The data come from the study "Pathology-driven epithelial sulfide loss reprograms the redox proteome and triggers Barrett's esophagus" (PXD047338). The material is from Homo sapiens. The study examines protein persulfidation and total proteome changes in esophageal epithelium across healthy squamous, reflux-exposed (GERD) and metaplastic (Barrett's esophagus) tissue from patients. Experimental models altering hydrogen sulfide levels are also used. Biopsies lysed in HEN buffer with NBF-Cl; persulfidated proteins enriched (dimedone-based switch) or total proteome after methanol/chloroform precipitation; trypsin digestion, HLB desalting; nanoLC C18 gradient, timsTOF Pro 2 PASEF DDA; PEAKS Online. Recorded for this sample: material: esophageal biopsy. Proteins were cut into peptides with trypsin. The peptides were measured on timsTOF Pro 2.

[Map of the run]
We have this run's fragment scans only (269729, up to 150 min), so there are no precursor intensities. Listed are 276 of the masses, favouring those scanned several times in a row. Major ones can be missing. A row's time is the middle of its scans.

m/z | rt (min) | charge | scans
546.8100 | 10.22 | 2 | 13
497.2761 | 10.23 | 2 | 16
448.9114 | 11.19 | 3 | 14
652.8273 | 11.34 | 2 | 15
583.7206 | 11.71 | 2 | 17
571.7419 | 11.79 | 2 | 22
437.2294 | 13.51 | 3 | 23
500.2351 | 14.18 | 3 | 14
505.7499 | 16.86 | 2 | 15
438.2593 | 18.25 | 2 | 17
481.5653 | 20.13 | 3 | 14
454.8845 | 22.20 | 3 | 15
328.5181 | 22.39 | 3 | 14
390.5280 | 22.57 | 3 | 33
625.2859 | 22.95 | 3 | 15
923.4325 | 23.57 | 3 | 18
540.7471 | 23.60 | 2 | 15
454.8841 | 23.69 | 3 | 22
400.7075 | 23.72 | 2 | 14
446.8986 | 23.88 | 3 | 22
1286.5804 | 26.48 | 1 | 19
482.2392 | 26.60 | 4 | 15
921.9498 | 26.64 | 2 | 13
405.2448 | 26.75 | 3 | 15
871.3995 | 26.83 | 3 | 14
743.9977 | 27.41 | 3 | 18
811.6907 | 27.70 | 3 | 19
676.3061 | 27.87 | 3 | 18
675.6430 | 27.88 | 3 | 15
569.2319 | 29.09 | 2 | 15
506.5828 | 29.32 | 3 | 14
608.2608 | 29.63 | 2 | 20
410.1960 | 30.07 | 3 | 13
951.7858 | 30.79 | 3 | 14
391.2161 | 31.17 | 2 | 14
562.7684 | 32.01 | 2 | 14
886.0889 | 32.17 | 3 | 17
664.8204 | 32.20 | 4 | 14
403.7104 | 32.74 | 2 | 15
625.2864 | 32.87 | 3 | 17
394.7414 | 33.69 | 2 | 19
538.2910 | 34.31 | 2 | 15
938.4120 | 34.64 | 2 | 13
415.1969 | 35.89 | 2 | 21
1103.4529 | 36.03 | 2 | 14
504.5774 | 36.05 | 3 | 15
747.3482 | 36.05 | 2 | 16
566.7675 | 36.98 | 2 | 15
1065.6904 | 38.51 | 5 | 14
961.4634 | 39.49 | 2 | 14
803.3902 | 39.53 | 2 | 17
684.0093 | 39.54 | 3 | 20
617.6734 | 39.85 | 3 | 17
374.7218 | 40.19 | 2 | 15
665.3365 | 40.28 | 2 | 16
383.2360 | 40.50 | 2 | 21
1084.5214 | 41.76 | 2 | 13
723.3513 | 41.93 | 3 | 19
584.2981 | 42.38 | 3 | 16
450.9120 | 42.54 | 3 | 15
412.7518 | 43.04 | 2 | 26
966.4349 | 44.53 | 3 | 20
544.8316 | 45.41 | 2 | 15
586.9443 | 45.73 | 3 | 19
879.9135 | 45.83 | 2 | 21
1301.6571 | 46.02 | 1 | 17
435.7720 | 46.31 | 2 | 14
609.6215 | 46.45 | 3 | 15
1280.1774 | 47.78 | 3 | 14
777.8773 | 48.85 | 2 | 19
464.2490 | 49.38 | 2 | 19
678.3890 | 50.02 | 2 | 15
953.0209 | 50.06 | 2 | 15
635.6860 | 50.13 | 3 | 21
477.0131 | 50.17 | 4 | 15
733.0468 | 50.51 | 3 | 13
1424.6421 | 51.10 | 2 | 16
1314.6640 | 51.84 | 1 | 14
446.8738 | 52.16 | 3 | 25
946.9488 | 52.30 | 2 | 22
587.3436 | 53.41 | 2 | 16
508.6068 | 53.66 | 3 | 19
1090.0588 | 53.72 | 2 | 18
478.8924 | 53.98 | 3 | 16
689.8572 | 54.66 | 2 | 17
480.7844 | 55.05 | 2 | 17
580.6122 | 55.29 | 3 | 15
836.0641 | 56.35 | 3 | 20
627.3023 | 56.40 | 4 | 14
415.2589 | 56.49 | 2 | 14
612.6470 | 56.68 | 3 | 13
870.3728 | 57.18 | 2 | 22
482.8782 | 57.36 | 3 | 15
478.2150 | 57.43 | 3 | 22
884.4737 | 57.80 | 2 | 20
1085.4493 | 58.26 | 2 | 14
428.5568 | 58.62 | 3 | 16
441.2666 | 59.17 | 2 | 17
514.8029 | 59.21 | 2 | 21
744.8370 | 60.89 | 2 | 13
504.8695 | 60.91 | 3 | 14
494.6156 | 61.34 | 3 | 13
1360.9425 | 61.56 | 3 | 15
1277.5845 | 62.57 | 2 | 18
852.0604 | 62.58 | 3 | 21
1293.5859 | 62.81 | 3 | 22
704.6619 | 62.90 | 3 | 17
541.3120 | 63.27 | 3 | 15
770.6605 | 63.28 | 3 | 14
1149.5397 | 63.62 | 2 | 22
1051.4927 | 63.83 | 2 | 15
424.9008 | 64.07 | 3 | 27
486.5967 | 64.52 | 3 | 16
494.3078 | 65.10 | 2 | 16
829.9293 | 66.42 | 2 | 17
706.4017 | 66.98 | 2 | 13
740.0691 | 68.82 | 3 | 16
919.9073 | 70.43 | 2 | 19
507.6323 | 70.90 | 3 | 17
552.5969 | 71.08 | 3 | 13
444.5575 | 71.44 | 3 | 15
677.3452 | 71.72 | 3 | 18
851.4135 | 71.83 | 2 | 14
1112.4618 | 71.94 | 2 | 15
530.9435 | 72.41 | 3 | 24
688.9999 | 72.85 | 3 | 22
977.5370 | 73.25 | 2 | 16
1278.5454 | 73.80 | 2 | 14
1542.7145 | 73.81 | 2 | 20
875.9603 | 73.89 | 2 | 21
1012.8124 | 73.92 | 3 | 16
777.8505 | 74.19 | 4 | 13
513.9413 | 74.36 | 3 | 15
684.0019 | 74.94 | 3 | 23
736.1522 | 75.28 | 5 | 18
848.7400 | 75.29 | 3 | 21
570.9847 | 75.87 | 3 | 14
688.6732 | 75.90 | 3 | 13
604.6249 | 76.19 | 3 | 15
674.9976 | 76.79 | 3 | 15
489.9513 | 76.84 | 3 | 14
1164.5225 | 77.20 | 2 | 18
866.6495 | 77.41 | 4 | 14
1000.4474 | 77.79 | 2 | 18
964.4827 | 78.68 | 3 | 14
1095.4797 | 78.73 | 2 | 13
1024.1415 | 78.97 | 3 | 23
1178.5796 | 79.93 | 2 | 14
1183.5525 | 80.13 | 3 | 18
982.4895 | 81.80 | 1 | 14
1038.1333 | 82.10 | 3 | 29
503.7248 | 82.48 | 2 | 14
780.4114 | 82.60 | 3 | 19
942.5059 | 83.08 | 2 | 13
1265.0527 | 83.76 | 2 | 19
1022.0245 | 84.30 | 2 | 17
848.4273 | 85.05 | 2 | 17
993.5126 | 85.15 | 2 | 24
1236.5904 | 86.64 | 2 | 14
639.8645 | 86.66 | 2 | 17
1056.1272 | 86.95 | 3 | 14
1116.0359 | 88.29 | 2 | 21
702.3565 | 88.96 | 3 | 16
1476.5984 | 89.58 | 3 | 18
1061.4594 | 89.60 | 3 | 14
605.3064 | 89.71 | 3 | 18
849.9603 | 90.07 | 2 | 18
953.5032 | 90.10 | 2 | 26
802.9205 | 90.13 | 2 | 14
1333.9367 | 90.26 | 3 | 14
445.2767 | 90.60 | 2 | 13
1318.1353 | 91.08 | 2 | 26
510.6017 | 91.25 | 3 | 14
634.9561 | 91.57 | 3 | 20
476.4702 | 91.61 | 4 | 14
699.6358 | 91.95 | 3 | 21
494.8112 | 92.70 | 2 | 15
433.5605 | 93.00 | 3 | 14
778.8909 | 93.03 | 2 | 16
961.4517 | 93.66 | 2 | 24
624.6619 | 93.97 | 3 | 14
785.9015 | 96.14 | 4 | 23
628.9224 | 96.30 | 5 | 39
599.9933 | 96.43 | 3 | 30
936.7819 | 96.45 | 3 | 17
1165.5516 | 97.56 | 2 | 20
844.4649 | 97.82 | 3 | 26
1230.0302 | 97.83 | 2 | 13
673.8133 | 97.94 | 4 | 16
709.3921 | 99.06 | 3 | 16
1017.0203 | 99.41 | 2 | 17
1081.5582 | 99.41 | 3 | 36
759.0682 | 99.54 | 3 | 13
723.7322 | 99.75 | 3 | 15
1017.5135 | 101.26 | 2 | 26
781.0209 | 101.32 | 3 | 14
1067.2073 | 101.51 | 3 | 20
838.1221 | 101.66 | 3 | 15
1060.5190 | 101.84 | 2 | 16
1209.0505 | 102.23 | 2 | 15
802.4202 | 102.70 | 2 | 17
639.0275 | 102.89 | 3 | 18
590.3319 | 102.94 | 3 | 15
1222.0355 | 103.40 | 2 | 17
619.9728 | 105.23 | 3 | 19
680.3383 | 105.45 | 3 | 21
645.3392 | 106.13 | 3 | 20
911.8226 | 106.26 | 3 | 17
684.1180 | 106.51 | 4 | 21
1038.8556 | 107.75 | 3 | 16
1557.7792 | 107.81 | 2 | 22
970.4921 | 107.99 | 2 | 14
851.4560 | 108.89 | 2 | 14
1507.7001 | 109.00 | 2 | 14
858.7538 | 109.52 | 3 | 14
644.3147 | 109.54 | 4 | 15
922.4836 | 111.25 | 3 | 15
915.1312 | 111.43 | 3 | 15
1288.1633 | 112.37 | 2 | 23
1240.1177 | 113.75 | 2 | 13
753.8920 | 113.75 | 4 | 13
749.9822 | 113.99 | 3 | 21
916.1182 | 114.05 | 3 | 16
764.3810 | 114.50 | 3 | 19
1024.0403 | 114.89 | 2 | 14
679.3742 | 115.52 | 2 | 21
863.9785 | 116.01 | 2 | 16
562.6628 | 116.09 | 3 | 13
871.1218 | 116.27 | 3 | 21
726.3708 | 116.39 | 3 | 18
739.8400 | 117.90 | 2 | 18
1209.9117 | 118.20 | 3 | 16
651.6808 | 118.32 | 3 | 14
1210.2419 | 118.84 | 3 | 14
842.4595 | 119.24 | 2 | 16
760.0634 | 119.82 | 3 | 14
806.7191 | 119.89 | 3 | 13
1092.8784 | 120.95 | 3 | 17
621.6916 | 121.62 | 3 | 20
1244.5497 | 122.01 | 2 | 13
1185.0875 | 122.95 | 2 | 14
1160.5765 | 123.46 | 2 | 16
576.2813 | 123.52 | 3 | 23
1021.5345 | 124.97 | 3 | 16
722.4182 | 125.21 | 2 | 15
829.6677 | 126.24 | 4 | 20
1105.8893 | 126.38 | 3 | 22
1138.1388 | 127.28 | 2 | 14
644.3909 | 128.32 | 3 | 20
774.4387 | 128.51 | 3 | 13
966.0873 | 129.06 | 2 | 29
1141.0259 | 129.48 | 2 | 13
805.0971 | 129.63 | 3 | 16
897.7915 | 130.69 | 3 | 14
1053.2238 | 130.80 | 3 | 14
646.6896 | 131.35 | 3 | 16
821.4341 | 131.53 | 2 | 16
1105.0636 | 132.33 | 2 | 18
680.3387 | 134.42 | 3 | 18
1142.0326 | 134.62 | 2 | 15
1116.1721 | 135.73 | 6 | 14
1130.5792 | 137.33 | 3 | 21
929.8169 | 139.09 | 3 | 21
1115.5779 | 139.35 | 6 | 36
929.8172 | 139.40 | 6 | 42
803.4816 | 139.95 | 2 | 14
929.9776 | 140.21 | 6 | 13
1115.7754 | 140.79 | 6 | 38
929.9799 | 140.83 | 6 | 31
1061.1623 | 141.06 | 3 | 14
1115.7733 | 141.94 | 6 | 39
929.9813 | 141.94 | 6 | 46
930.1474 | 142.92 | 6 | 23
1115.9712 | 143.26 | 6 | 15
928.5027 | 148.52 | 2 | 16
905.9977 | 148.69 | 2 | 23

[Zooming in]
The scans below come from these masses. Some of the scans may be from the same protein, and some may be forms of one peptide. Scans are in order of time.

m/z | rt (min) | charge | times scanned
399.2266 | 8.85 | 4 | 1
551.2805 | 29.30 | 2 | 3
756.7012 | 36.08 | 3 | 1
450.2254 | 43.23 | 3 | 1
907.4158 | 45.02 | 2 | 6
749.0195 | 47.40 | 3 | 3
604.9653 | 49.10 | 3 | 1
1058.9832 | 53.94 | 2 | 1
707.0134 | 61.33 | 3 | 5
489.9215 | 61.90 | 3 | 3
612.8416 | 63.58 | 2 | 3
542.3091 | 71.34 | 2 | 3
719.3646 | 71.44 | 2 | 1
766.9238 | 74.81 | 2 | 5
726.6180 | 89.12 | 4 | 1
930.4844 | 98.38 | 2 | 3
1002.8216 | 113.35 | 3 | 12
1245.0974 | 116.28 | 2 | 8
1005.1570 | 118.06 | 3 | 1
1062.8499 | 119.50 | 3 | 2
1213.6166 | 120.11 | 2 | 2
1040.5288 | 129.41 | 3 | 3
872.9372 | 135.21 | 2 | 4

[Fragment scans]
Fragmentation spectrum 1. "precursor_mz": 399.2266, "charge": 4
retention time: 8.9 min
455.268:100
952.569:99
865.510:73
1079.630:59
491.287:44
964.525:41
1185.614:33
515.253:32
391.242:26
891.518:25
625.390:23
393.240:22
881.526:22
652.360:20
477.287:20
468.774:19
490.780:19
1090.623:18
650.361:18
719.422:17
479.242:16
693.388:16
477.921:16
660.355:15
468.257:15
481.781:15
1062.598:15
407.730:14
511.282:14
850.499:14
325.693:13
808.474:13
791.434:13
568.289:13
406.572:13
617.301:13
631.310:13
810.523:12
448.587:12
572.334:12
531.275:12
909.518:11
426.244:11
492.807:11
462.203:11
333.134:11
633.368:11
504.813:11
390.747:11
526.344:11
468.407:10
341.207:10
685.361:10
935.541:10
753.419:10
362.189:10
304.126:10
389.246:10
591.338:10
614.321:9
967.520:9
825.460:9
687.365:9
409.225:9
Fragment assignments:
m/z 515.25: y5
m/z 614.32: y6
m/z 685.36: y7
m/z 808.47: b7
m/z 909.52: b8
m/z 455.27: b8^2+
m/z 490.78: b9^2+
m/z 1079.63: b10
m/z 652.36: b12^2+
m/z 591.34: b5-17
m/z 891.52: b8-18
m/z 481.78: b9-18^2+
m/z 1062.60: b10-17
m/z 881.53: a8
ID: RPRPTTVTAVHSGSK (0.90)
From: Calcium/calmodulin-dependent protein kinase type 1D (CAMK1D, Q8IU85)

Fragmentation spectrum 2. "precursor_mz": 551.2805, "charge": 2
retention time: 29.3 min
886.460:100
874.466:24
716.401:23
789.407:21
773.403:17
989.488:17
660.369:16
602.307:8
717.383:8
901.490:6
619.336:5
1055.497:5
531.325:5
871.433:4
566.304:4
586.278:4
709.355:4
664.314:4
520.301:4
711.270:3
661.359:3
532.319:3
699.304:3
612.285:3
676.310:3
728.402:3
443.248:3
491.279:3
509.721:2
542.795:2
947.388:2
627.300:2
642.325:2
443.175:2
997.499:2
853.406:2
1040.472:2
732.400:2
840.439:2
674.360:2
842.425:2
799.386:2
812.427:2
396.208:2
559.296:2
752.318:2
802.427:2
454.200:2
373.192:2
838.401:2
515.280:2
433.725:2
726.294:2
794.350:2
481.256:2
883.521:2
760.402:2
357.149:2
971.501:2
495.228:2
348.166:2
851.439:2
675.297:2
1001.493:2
Fragment assignments:
m/z 531.33: y5
m/z 660.37: y6
m/z 789.41: y7
m/z 886.46: y8
m/z 997.50: y9-17
m/z 443.18: int PEES
ID: SQPEESVGLR (0.90)
From: Nectin-4 (NECTIN4, Q96NY8)

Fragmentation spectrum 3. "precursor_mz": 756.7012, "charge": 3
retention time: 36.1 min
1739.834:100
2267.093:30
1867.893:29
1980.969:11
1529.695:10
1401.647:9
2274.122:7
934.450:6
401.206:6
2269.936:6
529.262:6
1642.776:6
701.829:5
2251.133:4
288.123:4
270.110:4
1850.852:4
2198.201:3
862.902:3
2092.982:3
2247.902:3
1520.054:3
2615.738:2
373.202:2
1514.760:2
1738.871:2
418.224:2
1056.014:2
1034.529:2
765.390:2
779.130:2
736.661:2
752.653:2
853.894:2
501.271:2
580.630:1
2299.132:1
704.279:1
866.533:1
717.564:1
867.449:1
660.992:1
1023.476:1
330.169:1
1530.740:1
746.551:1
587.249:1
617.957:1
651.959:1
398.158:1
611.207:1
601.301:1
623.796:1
Fragment assignments:
m/z 601.30: y6
m/z 1401.65: y13
m/z 1529.70: y14
m/z 1642.78: y15
m/z 1739.83: y16
m/z 1867.89: y17
m/z 934.45: y17^2+
m/z 1980.97: y18
m/z 660.99: y18^3+
m/z 288.12: b3
m/z 401.21: b4
m/z 529.26: b5
m/z 867.45: b8
m/z 2092.98: y19-17
m/z 270.11: b3-18
m/z 1850.85: b17-18
ID: ASEIQPLQGTNENRENSPAGR (0.90)
From: Major facilitator superfamily domain-containing protein 6 (MFSD6, Q6ZSS7)

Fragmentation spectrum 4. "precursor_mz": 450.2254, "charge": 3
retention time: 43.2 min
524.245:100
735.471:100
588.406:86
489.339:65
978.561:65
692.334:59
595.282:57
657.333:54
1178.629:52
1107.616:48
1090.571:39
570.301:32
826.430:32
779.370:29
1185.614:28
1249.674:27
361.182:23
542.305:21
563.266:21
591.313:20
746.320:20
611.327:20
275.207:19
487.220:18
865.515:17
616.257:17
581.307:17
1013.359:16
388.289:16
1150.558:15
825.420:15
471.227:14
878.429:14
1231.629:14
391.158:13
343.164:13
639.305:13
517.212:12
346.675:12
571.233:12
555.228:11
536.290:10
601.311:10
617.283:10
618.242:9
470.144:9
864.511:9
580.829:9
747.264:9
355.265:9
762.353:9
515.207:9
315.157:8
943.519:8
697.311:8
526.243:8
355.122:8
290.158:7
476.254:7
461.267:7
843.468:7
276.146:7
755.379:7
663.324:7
Fragment assignments:
m/z 361.18: y3
m/z 524.25: y4
m/z 595.28: y5
m/z 692.33: y6
m/z 346.68: y6^2+
m/z 779.37: y7
m/z 878.43: y8
m/z 1185.61: y11
m/z 471.23: b4
m/z 570.30: b5
m/z 657.33: b6
m/z 825.42: b8
m/z 542.31: a5
ID: YGLHVSPAYEGR (0.99)
From: Nectin-4 (NECTIN4, Q96NY8)

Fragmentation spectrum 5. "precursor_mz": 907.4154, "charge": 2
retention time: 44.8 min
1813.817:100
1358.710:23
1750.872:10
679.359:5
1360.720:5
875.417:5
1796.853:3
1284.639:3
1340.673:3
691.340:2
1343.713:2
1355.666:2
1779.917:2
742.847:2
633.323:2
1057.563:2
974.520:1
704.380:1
Fragment assignments:
m/z 633.32: y5
m/z 974.52: y8
m/z 1284.64: y10
m/z 1355.67: y11
m/z 742.85: y12^2+
m/z 1057.56: y9-64
m/z 875.42: prec-64^2+
ID: DVDEAYM[Oxidation]NKVELESR (0.90)
From: Keratin, type II cytoskeletal 8 (KRT8, P05787) (or a close relative)

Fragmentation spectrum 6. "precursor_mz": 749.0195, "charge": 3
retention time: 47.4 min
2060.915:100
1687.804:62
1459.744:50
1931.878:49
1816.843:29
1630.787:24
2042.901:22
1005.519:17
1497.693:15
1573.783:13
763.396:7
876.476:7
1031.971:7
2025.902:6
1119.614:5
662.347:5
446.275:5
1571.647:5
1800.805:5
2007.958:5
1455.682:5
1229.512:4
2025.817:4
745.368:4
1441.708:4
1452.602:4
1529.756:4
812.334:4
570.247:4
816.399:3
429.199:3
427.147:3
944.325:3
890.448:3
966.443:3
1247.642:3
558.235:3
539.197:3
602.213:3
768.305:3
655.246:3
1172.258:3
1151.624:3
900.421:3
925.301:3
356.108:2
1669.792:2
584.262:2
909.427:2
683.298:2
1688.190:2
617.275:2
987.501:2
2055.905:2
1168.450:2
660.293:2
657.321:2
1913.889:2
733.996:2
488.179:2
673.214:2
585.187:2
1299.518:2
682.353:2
Fragment assignments:
m/z 446.28: y4
m/z 662.35: y6
m/z 763.40: y7
m/z 876.48: y8
m/z 1005.52: y9
m/z 1247.64: y11
m/z 1459.74: y13
m/z 1573.78: y14
m/z 1630.79: y15
m/z 1687.80: y16
m/z 1816.84: y17
m/z 1931.88: y18
m/z 966.44: y18^2+
m/z 2060.92: y19
m/z 429.20: b4
m/z 558.24: b5
m/z 987.50: y9-18
m/z 1441.71: y13-18
m/z 1669.79: y16-18
m/z 900.42: y17-17^2+
m/z 1913.89: y18-18
m/z 2042.90: y19-18
m/z 768.31: b8-18
ID: AIEDEGGNPDEIEITSEGNKK (0.99)
From: Scaffold attachment factor B1 (SAFB, Q15424)

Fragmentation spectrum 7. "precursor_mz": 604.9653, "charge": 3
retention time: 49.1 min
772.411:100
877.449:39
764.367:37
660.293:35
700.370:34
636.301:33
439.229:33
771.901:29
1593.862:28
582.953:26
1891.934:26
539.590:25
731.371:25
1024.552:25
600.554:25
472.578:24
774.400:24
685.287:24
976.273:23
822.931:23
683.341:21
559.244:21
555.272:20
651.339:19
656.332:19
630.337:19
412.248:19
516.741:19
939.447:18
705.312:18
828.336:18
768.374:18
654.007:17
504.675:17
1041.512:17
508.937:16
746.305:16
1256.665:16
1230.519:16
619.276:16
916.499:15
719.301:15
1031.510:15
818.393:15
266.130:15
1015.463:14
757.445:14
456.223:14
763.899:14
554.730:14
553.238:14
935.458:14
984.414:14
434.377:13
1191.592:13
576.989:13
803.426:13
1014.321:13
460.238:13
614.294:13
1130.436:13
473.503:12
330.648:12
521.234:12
Fragment assignments:
m/z 764.37: y6
m/z 877.45: y7
m/z 439.23: y7^2+
m/z 559.24: b5
m/z 660.29: b6
m/z 330.65: b6^2+
m/z 619.28: y5-17
m/z 700.37: y6-64
m/z 1031.51: b9-18
ID: DNSKNTLYLQM[Oxidation]NSLR (0.90)
From: Immunoglobulin heavy variable 3-30-5 (IGHV3-30-5, P0DP03) (or a close relative)

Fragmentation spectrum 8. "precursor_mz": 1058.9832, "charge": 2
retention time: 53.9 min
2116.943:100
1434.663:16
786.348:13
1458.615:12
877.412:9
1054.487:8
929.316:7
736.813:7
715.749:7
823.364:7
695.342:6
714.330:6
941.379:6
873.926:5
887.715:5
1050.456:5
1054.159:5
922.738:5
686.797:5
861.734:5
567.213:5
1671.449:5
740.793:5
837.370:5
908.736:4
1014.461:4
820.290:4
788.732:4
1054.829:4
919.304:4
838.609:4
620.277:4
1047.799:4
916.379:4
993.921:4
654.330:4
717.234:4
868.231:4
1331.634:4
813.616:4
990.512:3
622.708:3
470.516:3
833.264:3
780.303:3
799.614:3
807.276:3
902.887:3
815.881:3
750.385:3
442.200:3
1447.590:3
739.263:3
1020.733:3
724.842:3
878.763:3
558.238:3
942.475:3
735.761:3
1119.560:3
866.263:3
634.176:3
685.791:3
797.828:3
Compared with scan 6, the neutral mass is about 128.08 Da lighter. The peaks in common include that scan's b5. Moved by the same mass: scan 6's y11 to 1119.56 (y10 here), y13 to 1331.63 (y12 here).
Fragment assignments:
m/z 877.41: y8
m/z 990.51: y9
m/z 1119.56: y10
m/z 1331.63: y12
m/z 558.24: b5
m/z 714.33: y13-18^2+
m/z 1014.46: y19-18^2+
m/z 1050.46: prec-17^2+
m/z 2116.94: prec
ID: AIEDEGGNPDEIEITSEGNK (0.90)
From: Scaffold attachment factor B1 (SAFB, Q15424)

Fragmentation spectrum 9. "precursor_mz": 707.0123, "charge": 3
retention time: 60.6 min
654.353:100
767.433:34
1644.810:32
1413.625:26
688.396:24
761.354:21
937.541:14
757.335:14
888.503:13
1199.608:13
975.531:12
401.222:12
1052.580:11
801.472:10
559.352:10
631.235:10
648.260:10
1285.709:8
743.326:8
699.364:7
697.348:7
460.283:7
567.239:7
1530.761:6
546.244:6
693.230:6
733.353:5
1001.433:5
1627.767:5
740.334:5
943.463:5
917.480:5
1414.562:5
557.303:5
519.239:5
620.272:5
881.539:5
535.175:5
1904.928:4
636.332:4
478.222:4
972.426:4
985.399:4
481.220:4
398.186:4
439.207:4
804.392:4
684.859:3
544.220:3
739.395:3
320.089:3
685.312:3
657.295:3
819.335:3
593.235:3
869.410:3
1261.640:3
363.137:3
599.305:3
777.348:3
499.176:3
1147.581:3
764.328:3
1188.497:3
Fragment assignments:
m/z 460.28: y4
m/z 559.35: y5
m/z 688.40: y6
m/z 801.47: y7
m/z 888.50: y8
m/z 975.53: y9
m/z 1147.58: y11
m/z 1261.64: y12
m/z 1644.81: y16
m/z 757.34: b8
m/z 972.43: b10
m/z 1627.77: y16-17
m/z 943.46: y19-18^2+
m/z 1413.63: b15-18
ID: SQATSPGQTNGDSSLEVLATR (0.99)
From: PDZ and LIM domain protein 2 (PDLIM2, Q96JY6)
Likely also present: SQM[Oxidation]DGLIPGVEPR (2+, m/z 707.85): b5 535.18, b6 648.26, y6 654.35, y7 767.43, y9 937.54

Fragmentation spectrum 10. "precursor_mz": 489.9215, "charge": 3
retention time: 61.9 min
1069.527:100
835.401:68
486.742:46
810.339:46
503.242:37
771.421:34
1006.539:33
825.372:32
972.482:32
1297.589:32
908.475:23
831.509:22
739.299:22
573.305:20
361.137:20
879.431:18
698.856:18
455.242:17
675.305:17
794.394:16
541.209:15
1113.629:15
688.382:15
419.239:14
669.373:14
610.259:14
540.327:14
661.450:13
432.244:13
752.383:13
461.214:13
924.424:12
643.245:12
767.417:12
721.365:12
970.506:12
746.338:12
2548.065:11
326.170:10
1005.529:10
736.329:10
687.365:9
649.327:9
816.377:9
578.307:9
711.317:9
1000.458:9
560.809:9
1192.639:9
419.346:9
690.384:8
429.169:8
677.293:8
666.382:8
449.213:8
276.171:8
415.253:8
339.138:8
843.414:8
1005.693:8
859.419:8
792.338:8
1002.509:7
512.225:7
Fragment assignments:
m/z 688.38: y6
m/z 972.48: y8
m/z 486.74: y8^2+
m/z 1069.53: y9
m/z 649.33: y11^2+
m/z 698.86: y12^2+
m/z 771.42: y7-64
m/z 908.48: y8-64
m/z 1005.53: y9-64
ID: AVDIPHM[Oxidation]DIEALK (0.90)
From: Large ribosomal subunit protein uL1 (RPL10A, P62906)

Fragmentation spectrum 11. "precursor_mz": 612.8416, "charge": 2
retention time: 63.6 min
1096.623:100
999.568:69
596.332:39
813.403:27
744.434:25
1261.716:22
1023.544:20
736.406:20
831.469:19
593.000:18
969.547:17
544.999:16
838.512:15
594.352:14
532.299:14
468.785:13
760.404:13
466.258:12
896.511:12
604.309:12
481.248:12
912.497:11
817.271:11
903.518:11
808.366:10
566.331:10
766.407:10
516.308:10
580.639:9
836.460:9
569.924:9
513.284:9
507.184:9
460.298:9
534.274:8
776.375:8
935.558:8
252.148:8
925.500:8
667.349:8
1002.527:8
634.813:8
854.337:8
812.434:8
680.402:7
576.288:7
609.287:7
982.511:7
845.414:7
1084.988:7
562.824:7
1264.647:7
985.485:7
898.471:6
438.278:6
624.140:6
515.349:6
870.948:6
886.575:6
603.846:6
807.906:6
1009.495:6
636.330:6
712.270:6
Fragment assignments:
m/z 532.30: y4
m/z 744.43: y6
m/z 831.47: y7
m/z 999.57: y9
m/z 1096.62: y10
m/z 481.25: b6
m/z 903.52: b10
m/z 838.51: y8-64
m/z 603.85: prec-18^2+
ID: AGPPASIVPLM[Oxidation]R (0.99)
From: Serine/threonine-protein kinase PAK 4 (PAK4, O96013)

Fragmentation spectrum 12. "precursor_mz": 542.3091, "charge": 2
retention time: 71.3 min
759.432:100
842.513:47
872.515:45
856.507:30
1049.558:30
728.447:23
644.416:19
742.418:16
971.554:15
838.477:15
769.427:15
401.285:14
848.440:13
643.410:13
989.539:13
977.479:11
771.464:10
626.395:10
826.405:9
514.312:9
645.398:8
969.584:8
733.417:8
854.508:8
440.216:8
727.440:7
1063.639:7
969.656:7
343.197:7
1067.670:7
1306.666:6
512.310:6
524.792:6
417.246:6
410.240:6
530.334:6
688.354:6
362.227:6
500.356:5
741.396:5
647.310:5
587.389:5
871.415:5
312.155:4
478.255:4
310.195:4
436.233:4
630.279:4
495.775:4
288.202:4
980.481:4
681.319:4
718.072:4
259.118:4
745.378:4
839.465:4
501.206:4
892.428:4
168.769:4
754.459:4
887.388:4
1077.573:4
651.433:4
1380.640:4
Fragment assignments:
m/z 288.20: y2
m/z 401.29: y3
m/z 500.36: y4
m/z 587.39: y5
m/z 644.42: y6
m/z 759.43: y7
m/z 872.52: y8
m/z 969.58: y9
m/z 440.22: b4
m/z 626.40: y6-18
m/z 742.42: y7-17
m/z 854.51: y8-18
ID: NPLDGSVLLR (0.99)
From: Nectin-4 (NECTIN4, Q96NY8)

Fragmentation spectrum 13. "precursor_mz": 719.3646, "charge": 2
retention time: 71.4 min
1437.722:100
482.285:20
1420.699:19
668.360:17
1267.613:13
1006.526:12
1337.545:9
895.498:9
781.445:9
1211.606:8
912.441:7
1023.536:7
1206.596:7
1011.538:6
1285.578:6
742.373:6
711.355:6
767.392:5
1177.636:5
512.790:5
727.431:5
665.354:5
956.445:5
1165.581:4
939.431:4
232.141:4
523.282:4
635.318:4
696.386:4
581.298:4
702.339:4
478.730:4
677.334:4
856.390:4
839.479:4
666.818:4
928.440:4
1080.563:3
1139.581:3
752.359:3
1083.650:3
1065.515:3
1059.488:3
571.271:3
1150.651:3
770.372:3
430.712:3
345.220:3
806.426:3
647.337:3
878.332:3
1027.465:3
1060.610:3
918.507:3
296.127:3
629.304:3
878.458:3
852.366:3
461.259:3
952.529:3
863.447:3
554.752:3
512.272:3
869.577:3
Fragment assignments:
m/z 232.14: y2
m/z 345.22: y3
m/z 482.29: y4
m/z 668.36: y5
m/z 781.45: y6
m/z 895.50: y7
m/z 1023.54: y8
m/z 512.27: y8^2+
m/z 1267.61: y10
m/z 770.37: b7
m/z 956.45: b8
m/z 1206.60: b10
m/z 878.46: y7-17
m/z 1006.53: y8-17
m/z 752.36: b7-18
m/z 939.43: b8-17
m/z 742.37: a7
m/z 1437.72: prec
ID: GLEDQNLWHIGR (0.99)
From: Nectin-4 (NECTIN4, Q96NY8)

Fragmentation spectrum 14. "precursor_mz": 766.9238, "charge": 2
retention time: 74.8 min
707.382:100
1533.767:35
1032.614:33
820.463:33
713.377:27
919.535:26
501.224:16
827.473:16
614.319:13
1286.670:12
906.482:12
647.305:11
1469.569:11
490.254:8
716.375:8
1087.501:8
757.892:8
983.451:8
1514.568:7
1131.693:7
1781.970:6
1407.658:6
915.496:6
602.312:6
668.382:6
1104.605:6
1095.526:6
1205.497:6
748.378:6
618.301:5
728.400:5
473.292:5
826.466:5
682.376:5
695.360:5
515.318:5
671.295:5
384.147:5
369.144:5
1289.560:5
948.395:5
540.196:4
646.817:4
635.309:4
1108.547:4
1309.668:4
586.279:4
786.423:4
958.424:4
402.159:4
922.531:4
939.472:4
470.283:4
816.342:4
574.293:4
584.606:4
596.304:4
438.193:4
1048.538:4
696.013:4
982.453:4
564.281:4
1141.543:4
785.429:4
Fragment assignments:
m/z 707.38: y7
m/z 820.46: y8
m/z 919.54: y9
m/z 1032.61: y10
m/z 1131.69: y11
m/z 402.16: b5
m/z 501.22: b6
m/z 614.32: b7
m/z 713.38: b8
m/z 826.47: b9
m/z 384.15: b5-18
m/z 596.30: b7-18
m/z 695.36: b8-18
ID: AGDSAVLVLPPSPGPR (0.90)
From: PDZ and LIM domain protein 2 (PDLIM2, Q96JY6)

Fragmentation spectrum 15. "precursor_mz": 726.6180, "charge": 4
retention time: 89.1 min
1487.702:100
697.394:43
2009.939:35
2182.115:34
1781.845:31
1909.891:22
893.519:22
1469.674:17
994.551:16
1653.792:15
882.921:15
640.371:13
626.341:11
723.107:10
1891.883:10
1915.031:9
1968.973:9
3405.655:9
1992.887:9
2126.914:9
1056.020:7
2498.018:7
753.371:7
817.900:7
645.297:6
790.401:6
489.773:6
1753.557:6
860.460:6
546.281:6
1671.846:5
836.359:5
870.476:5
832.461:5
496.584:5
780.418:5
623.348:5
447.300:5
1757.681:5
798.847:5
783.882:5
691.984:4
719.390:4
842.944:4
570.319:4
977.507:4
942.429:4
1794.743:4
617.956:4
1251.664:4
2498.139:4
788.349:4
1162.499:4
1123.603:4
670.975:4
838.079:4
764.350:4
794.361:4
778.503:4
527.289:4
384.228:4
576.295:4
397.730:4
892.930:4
Fragment assignments:
m/z 832.46: y7
m/z 753.37: y12^2+
m/z 1781.85: y14
m/z 1909.89: y15
m/z 670.98: y16^3+
m/z 527.29: b4
m/z 640.37: b5
m/z 697.39: b6
m/z 397.73: b7^2+
m/z 893.52: b8
m/z 994.55: b9
m/z 1251.66: b11
m/z 626.34: b11^2+
m/z 1487.70: y12-18
m/z 817.90: y13-18^2+
m/z 882.92: y14-17^2+
m/z 1891.88: y15-18
m/z 623.35: b5-17
m/z 2182.12: b18-18
ID: LREQLGPVTQEFW[Oxidation]DNLEKETEGLR (0.35)
From: Apolipoprotein A-I (APOA1, P02647), if the peptide is right

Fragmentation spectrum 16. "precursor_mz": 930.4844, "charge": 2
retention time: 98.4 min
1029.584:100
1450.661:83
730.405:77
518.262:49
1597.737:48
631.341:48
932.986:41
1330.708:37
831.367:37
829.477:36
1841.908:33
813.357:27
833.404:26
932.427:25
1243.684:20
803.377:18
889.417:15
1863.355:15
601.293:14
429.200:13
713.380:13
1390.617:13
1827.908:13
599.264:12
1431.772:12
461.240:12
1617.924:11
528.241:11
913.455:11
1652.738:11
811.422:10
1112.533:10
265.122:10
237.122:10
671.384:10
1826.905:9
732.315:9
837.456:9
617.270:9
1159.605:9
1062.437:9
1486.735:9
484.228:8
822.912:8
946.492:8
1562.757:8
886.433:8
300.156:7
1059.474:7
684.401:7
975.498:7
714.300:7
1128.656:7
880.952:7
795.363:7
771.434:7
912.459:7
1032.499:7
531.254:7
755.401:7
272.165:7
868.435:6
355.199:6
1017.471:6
Fragment assignments:
m/z 461.24: y4
m/z 518.26: y5
m/z 631.34: y6
m/z 730.41: y7
m/z 829.48: y8
m/z 1029.58: y10
m/z 1128.66: y11
m/z 1243.68: y12
m/z 1330.71: y13
m/z 1431.77: y14
m/z 837.46: y16^2+
m/z 300.16: b3
m/z 429.20: b4
m/z 617.27: b6
m/z 732.32: b7
m/z 831.37: b8
m/z 713.38: y7-17
m/z 599.26: b6-18
m/z 714.30: b7-18
m/z 813.36: b8-18
m/z 1112.53: b11-18
m/z 272.17: a3
m/z 803.38: a8
ID: GELETSDVVTVVLGQDAK (0.99)
From: Nectin-4 (NECTIN4, Q96NY8)

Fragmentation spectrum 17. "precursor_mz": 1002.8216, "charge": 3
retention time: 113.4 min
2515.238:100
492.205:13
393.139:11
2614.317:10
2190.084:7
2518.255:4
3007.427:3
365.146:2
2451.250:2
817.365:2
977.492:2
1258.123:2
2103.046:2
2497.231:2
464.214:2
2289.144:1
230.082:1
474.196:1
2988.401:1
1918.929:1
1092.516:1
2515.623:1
Fragment assignments:
m/z 977.49: y8
m/z 1092.52: y9
m/z 1918.93: y16
m/z 2103.05: y18
m/z 2190.08: y19
m/z 2289.14: y20
m/z 2515.24: y22
m/z 1258.12: y22^2+
m/z 2614.32: y23
m/z 393.14: b3
m/z 492.21: b4
m/z 817.37: b7
m/z 2451.25: y22-64
m/z 2497.23: y22-18
m/z 474.20: b4-18
m/z 365.15: a3
m/z 464.21: a4
ID: DNYVPEVSALDQEIIEVDPDTKEM[Oxidation]LK (0.90)
From: Small ribosomal subunit protein eS17 (RPS17, P08708)

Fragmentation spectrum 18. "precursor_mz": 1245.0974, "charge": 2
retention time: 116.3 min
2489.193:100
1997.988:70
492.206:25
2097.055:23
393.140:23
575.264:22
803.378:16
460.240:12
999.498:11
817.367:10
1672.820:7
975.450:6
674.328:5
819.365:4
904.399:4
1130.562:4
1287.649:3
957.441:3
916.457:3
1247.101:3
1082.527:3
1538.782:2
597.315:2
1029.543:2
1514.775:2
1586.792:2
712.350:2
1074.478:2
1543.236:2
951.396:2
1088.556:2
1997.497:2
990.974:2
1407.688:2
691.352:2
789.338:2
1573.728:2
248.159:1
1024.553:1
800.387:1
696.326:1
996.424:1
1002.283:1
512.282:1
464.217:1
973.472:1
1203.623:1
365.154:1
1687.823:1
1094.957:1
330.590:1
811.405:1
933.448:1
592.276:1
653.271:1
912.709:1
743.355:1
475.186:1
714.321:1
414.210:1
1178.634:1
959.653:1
Compared with scan 17, the neutral mass is about 517.26 Da lighter. The peaks in common include that scan's b3, b4 and b7. Moved by the same mass, divided by the ion's charge: scan 17's y8 to 460.24 (y4 here), y9 to 575.26 (y5 here), y19 to 1672.82 (y15 here), y22 to 1997.99 (y18 here), y22^2+ to 999.50 (y18^2+ here).
Fragment assignments:
m/z 248.16: y2
m/z 460.24: y4
m/z 575.26: y5
m/z 674.33: y6
m/z 803.38: y7
m/z 916.46: y8
m/z 1029.54: y9
m/z 1514.78: y13
m/z 1672.82: y15
m/z 1997.99: y18
m/z 999.50: y18^2+
m/z 2097.06: y19
m/z 1130.56: y20^2+
m/z 393.14: b3
m/z 492.21: b4
m/z 817.37: b7
m/z 904.40: b8
m/z 975.45: b9
m/z 1573.73: b14
m/z 990.97: y18-17^2+
m/z 475.19: b4-17
m/z 957.44: b9-18
m/z 2489.19: prec
ID: DNYVPEVSALDQEIIEVDPDTK (0.99)
From: Small ribosomal subunit protein eS17 (RPS17, P08708)

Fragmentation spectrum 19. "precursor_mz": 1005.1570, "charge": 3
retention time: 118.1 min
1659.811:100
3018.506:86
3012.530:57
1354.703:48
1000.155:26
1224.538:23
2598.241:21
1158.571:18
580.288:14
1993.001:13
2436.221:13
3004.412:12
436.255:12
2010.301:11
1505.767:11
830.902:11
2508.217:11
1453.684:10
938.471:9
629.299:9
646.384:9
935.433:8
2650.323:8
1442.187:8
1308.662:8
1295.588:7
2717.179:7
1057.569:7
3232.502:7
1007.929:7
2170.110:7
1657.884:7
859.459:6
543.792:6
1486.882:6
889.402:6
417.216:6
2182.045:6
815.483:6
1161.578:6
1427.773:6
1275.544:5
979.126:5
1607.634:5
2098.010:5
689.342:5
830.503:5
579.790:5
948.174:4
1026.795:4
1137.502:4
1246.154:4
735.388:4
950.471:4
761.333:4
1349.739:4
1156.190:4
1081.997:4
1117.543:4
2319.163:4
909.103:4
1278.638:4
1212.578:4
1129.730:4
Fragment assignments:
m/z 1224.54: y10
m/z 1295.59: y11
m/z 1659.81: y15
m/z 417.22: b4
m/z 1158.57: b11
m/z 579.79: b11^2+
m/z 1354.70: b13
m/z 2319.16: y22-18
m/z 2436.22: y23-64
m/z 1442.19: y27-17^2+
m/z 436.26: int PGPLA
ID: [Acetyl]-AGVFPYRGPGNPVPGPLAPLPDYM[Oxidation]SEEK (0.60)
From: Pre-mRNA-processing-splicing factor 8 (PRPF8, Q6P2Q9), if the peptide is right

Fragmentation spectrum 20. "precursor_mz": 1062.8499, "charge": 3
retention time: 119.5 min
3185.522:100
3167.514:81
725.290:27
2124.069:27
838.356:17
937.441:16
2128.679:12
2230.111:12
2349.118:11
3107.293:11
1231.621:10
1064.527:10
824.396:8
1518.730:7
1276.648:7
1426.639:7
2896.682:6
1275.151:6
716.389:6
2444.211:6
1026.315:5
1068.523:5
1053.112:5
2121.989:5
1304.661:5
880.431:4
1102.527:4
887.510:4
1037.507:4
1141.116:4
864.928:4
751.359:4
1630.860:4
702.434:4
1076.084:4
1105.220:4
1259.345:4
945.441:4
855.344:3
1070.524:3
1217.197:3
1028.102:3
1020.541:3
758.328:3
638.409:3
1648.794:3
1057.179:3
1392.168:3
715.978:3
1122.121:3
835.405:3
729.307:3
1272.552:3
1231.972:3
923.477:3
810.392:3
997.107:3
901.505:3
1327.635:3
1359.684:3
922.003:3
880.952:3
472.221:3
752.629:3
Fragment assignments:
m/z 725.29: y6
m/z 838.36: y7
m/z 937.44: y8
m/z 1426.64: y13
m/z 1518.73: b12
m/z 824.40: b13^2+
m/z 880.95: b14^2+
m/z 2349.12: b20
m/z 1231.62: b21^2+
m/z 1275.15: b22^2+
m/z 751.36: b12-17^2+
m/z 2444.21: b21-18
m/z 1057.18: prec-17^3+
ID: QLYEEEIRELQSQ[Deamidated]ISDTSVVLSM[Oxidation]DNSR (0.30); QLYEEEIRELQSQISDTSVVLSM[Oxidation]DNSR isolated at M+1 (0.25); QLYEEEIRELQ[Deamidated]SQISDTSVVLSM[Oxidation]DNSR (0.10)
From: Keratin, type II cytoskeletal 8 (KRT8, P05787) (or a close relative), if the peptide is right

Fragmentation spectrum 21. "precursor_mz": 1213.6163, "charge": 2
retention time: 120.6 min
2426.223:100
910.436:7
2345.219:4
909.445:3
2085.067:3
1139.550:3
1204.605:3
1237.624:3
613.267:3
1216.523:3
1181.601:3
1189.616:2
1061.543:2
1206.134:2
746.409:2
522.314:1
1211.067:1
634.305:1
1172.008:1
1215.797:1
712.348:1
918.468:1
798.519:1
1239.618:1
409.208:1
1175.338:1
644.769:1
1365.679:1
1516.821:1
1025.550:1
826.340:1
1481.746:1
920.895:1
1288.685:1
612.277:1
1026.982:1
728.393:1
Fragment assignments:
m/z 612.28: y5
m/z 909.45: y8
m/z 1237.62: y11
m/z 1365.68: y12
m/z 2085.07: y19
m/z 746.41: b7
m/z 1061.54: b10
m/z 1189.62: b11
m/z 1288.69: b12
m/z 728.39: b7-18
m/z 1204.61: prec-18^2+
m/z 2426.22: prec
ID: LLDFGSLSN[Deamidated]LQVTQPTVGM[Oxidation]NFK (0.80)
From: Small ribosomal subunit protein eS17 (RPS17, P08708), if the peptide is right

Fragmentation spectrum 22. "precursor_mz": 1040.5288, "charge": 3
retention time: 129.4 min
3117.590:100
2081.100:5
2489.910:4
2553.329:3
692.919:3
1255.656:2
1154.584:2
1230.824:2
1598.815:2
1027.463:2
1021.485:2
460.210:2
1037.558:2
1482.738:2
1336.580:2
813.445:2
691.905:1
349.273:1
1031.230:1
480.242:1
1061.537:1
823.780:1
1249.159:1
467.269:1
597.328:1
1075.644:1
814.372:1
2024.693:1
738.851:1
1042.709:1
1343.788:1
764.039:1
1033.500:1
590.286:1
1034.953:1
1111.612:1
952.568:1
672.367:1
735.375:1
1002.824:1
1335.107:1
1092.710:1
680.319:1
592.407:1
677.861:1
Fragment assignments:
m/z 480.24: y4
m/z 1255.66: y11
m/z 1154.58: y20^2+
m/z 2553.33: b22
m/z 1037.56: y9-18
ID: QLFRPVAM[Oxidation]SHPDNELIAEVILYSEGFK (0.60)
From: Cytoplasmic dynein 2 heavy chain 1 (DYNC2H1, Q8NCM8), if the peptide is right

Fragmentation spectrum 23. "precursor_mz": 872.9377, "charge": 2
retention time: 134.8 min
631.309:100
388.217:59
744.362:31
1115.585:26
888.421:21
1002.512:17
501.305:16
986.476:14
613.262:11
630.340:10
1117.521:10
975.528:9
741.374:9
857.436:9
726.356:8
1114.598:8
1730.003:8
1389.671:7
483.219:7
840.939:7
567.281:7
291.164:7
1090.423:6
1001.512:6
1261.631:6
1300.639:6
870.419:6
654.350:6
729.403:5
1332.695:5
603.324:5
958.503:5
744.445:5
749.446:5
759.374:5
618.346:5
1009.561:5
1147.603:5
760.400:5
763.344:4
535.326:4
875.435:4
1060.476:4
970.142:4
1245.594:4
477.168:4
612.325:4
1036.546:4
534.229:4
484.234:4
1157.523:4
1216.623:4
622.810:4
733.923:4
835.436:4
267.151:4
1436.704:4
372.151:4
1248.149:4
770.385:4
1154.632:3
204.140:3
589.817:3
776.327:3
Fragment assignments:
m/z 291.16: y3
m/z 388.22: y4
m/z 501.31: y5
m/z 630.34: y6
m/z 759.37: y7
m/z 888.42: y8
m/z 1001.51: y9
m/z 1114.60: y10
m/z 1261.63: y11
m/z 631.31: y11^2+
m/z 1389.67: y12
m/z 484.23: b4
m/z 744.36: b6
m/z 857.44: b7
m/z 986.48: b8
m/z 612.33: y6-18
m/z 741.37: y7-18
m/z 870.42: y8-18
m/z 622.81: y11-17^2+
m/z 613.26: b5-18
m/z 726.36: b6-18
m/z 1436.70: b12-18
ID: [Acetyl]-AELQM[Oxidation]LLEEEIPSGK (0.99)
From: Abl interactor 1 (ABI1, Q8IZP0)

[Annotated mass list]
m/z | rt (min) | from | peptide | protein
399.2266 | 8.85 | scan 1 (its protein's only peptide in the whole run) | RPRPTTVTAVHSGSK | CAMK1D (rests on one peptide)
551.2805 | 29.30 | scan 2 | SQPEESVGLR | NECTIN4
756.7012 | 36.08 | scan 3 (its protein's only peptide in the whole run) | ASEIQPLQGTNENRENSPAGR | MFSD6 (rests on one peptide)
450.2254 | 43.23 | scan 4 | YGLHVSPAYEGR | NECTIN4
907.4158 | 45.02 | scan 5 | DVDEAYM[Oxidation]NKVELESR | KRT8 (or a close relative)
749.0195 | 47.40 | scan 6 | AIEDEGGNPDEIEITSEGNKK | SAFB
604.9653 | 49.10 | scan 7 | DNSKNTLYLQM[Oxidation]NSLR | IGHV3-30-5 (or a close relative)
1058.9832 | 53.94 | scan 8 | AIEDEGGNPDEIEITSEGNK | SAFB
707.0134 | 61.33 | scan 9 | SQATSPGQTNGDSSLEVLATR | PDLIM2
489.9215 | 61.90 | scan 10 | AVDIPHM[Oxidation]DIEALK | RPL10A
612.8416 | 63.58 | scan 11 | AGPPASIVPLM[Oxidation]R | PAK4
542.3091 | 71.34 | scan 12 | NPLDGSVLLR | NECTIN4
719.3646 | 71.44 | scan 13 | GLEDQNLWHIGR | NECTIN4
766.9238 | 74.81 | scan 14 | AGDSAVLVLPPSPGPR | PDLIM2
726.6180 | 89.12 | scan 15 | LREQLGPVTQEFW[Oxidation]DNLEKETEGLR (only a guess) | APOA1, if the peptide is right
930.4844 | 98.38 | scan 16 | GELETSDVVTVVLGQDAK | NECTIN4
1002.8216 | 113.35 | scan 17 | DNYVPEVSALDQEIIEVDPDTKEM[Oxidation]LK | RPS17
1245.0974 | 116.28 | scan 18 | DNYVPEVSALDQEIIEVDPDTK | RPS17
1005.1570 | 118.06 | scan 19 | [Acetyl]-AGVFPYRGPGNPVPGPLAPLPDYM[Oxidation]SEEK (uncertain) | PRPF8, if the peptide is right
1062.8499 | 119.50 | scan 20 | QLYEEEIRELQSQ[Deamidated]ISDTSVVLSM[Oxidation]DNSR (only a guess) | KRT8 (or a close relative), if the peptide is right
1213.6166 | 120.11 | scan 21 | LLDFGSLSN[Deamidated]LQVTQPTVGM[Oxidation]NFK (uncertain) | RPS17, if the peptide is right
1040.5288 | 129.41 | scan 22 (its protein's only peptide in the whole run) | QLFRPVAM[Oxidation]SHPDNELIAEVILYSEGFK (uncertain) | DYNC2H1, if the peptide is right (rests on one peptide)
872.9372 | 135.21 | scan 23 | [Acetyl]-AELQM[Oxidation]LLEEEIPSGK | ABI1

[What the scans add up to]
- Scans 2, 4, 12, 13 and 16: 5 peptides of Nectin-4 (NECTIN4, Q96NY8). These scans cover residues 32-49, 86-97, 106-115, 252-263 and 410-419 of its 510 residues.
- Scans 6 and 8: 2 peptides of Scaffold attachment factor B1 (SAFB, Q15424). These scans cover residues 64-84 of its 915 residues.
- Scans 9 and 14: 2 peptides of PDZ and LIM domain protein 2 (PDLIM2, Q96JY6). These scans cover residues 83-103 and 186-201 of its 352 residues.
- Scans 17 and 18: 2 peptides of Small ribosomal subunit protein eS17 (RPS17, P08708). These scans cover residues 82-107 of its 135 residues. Scan 21 may belong here too.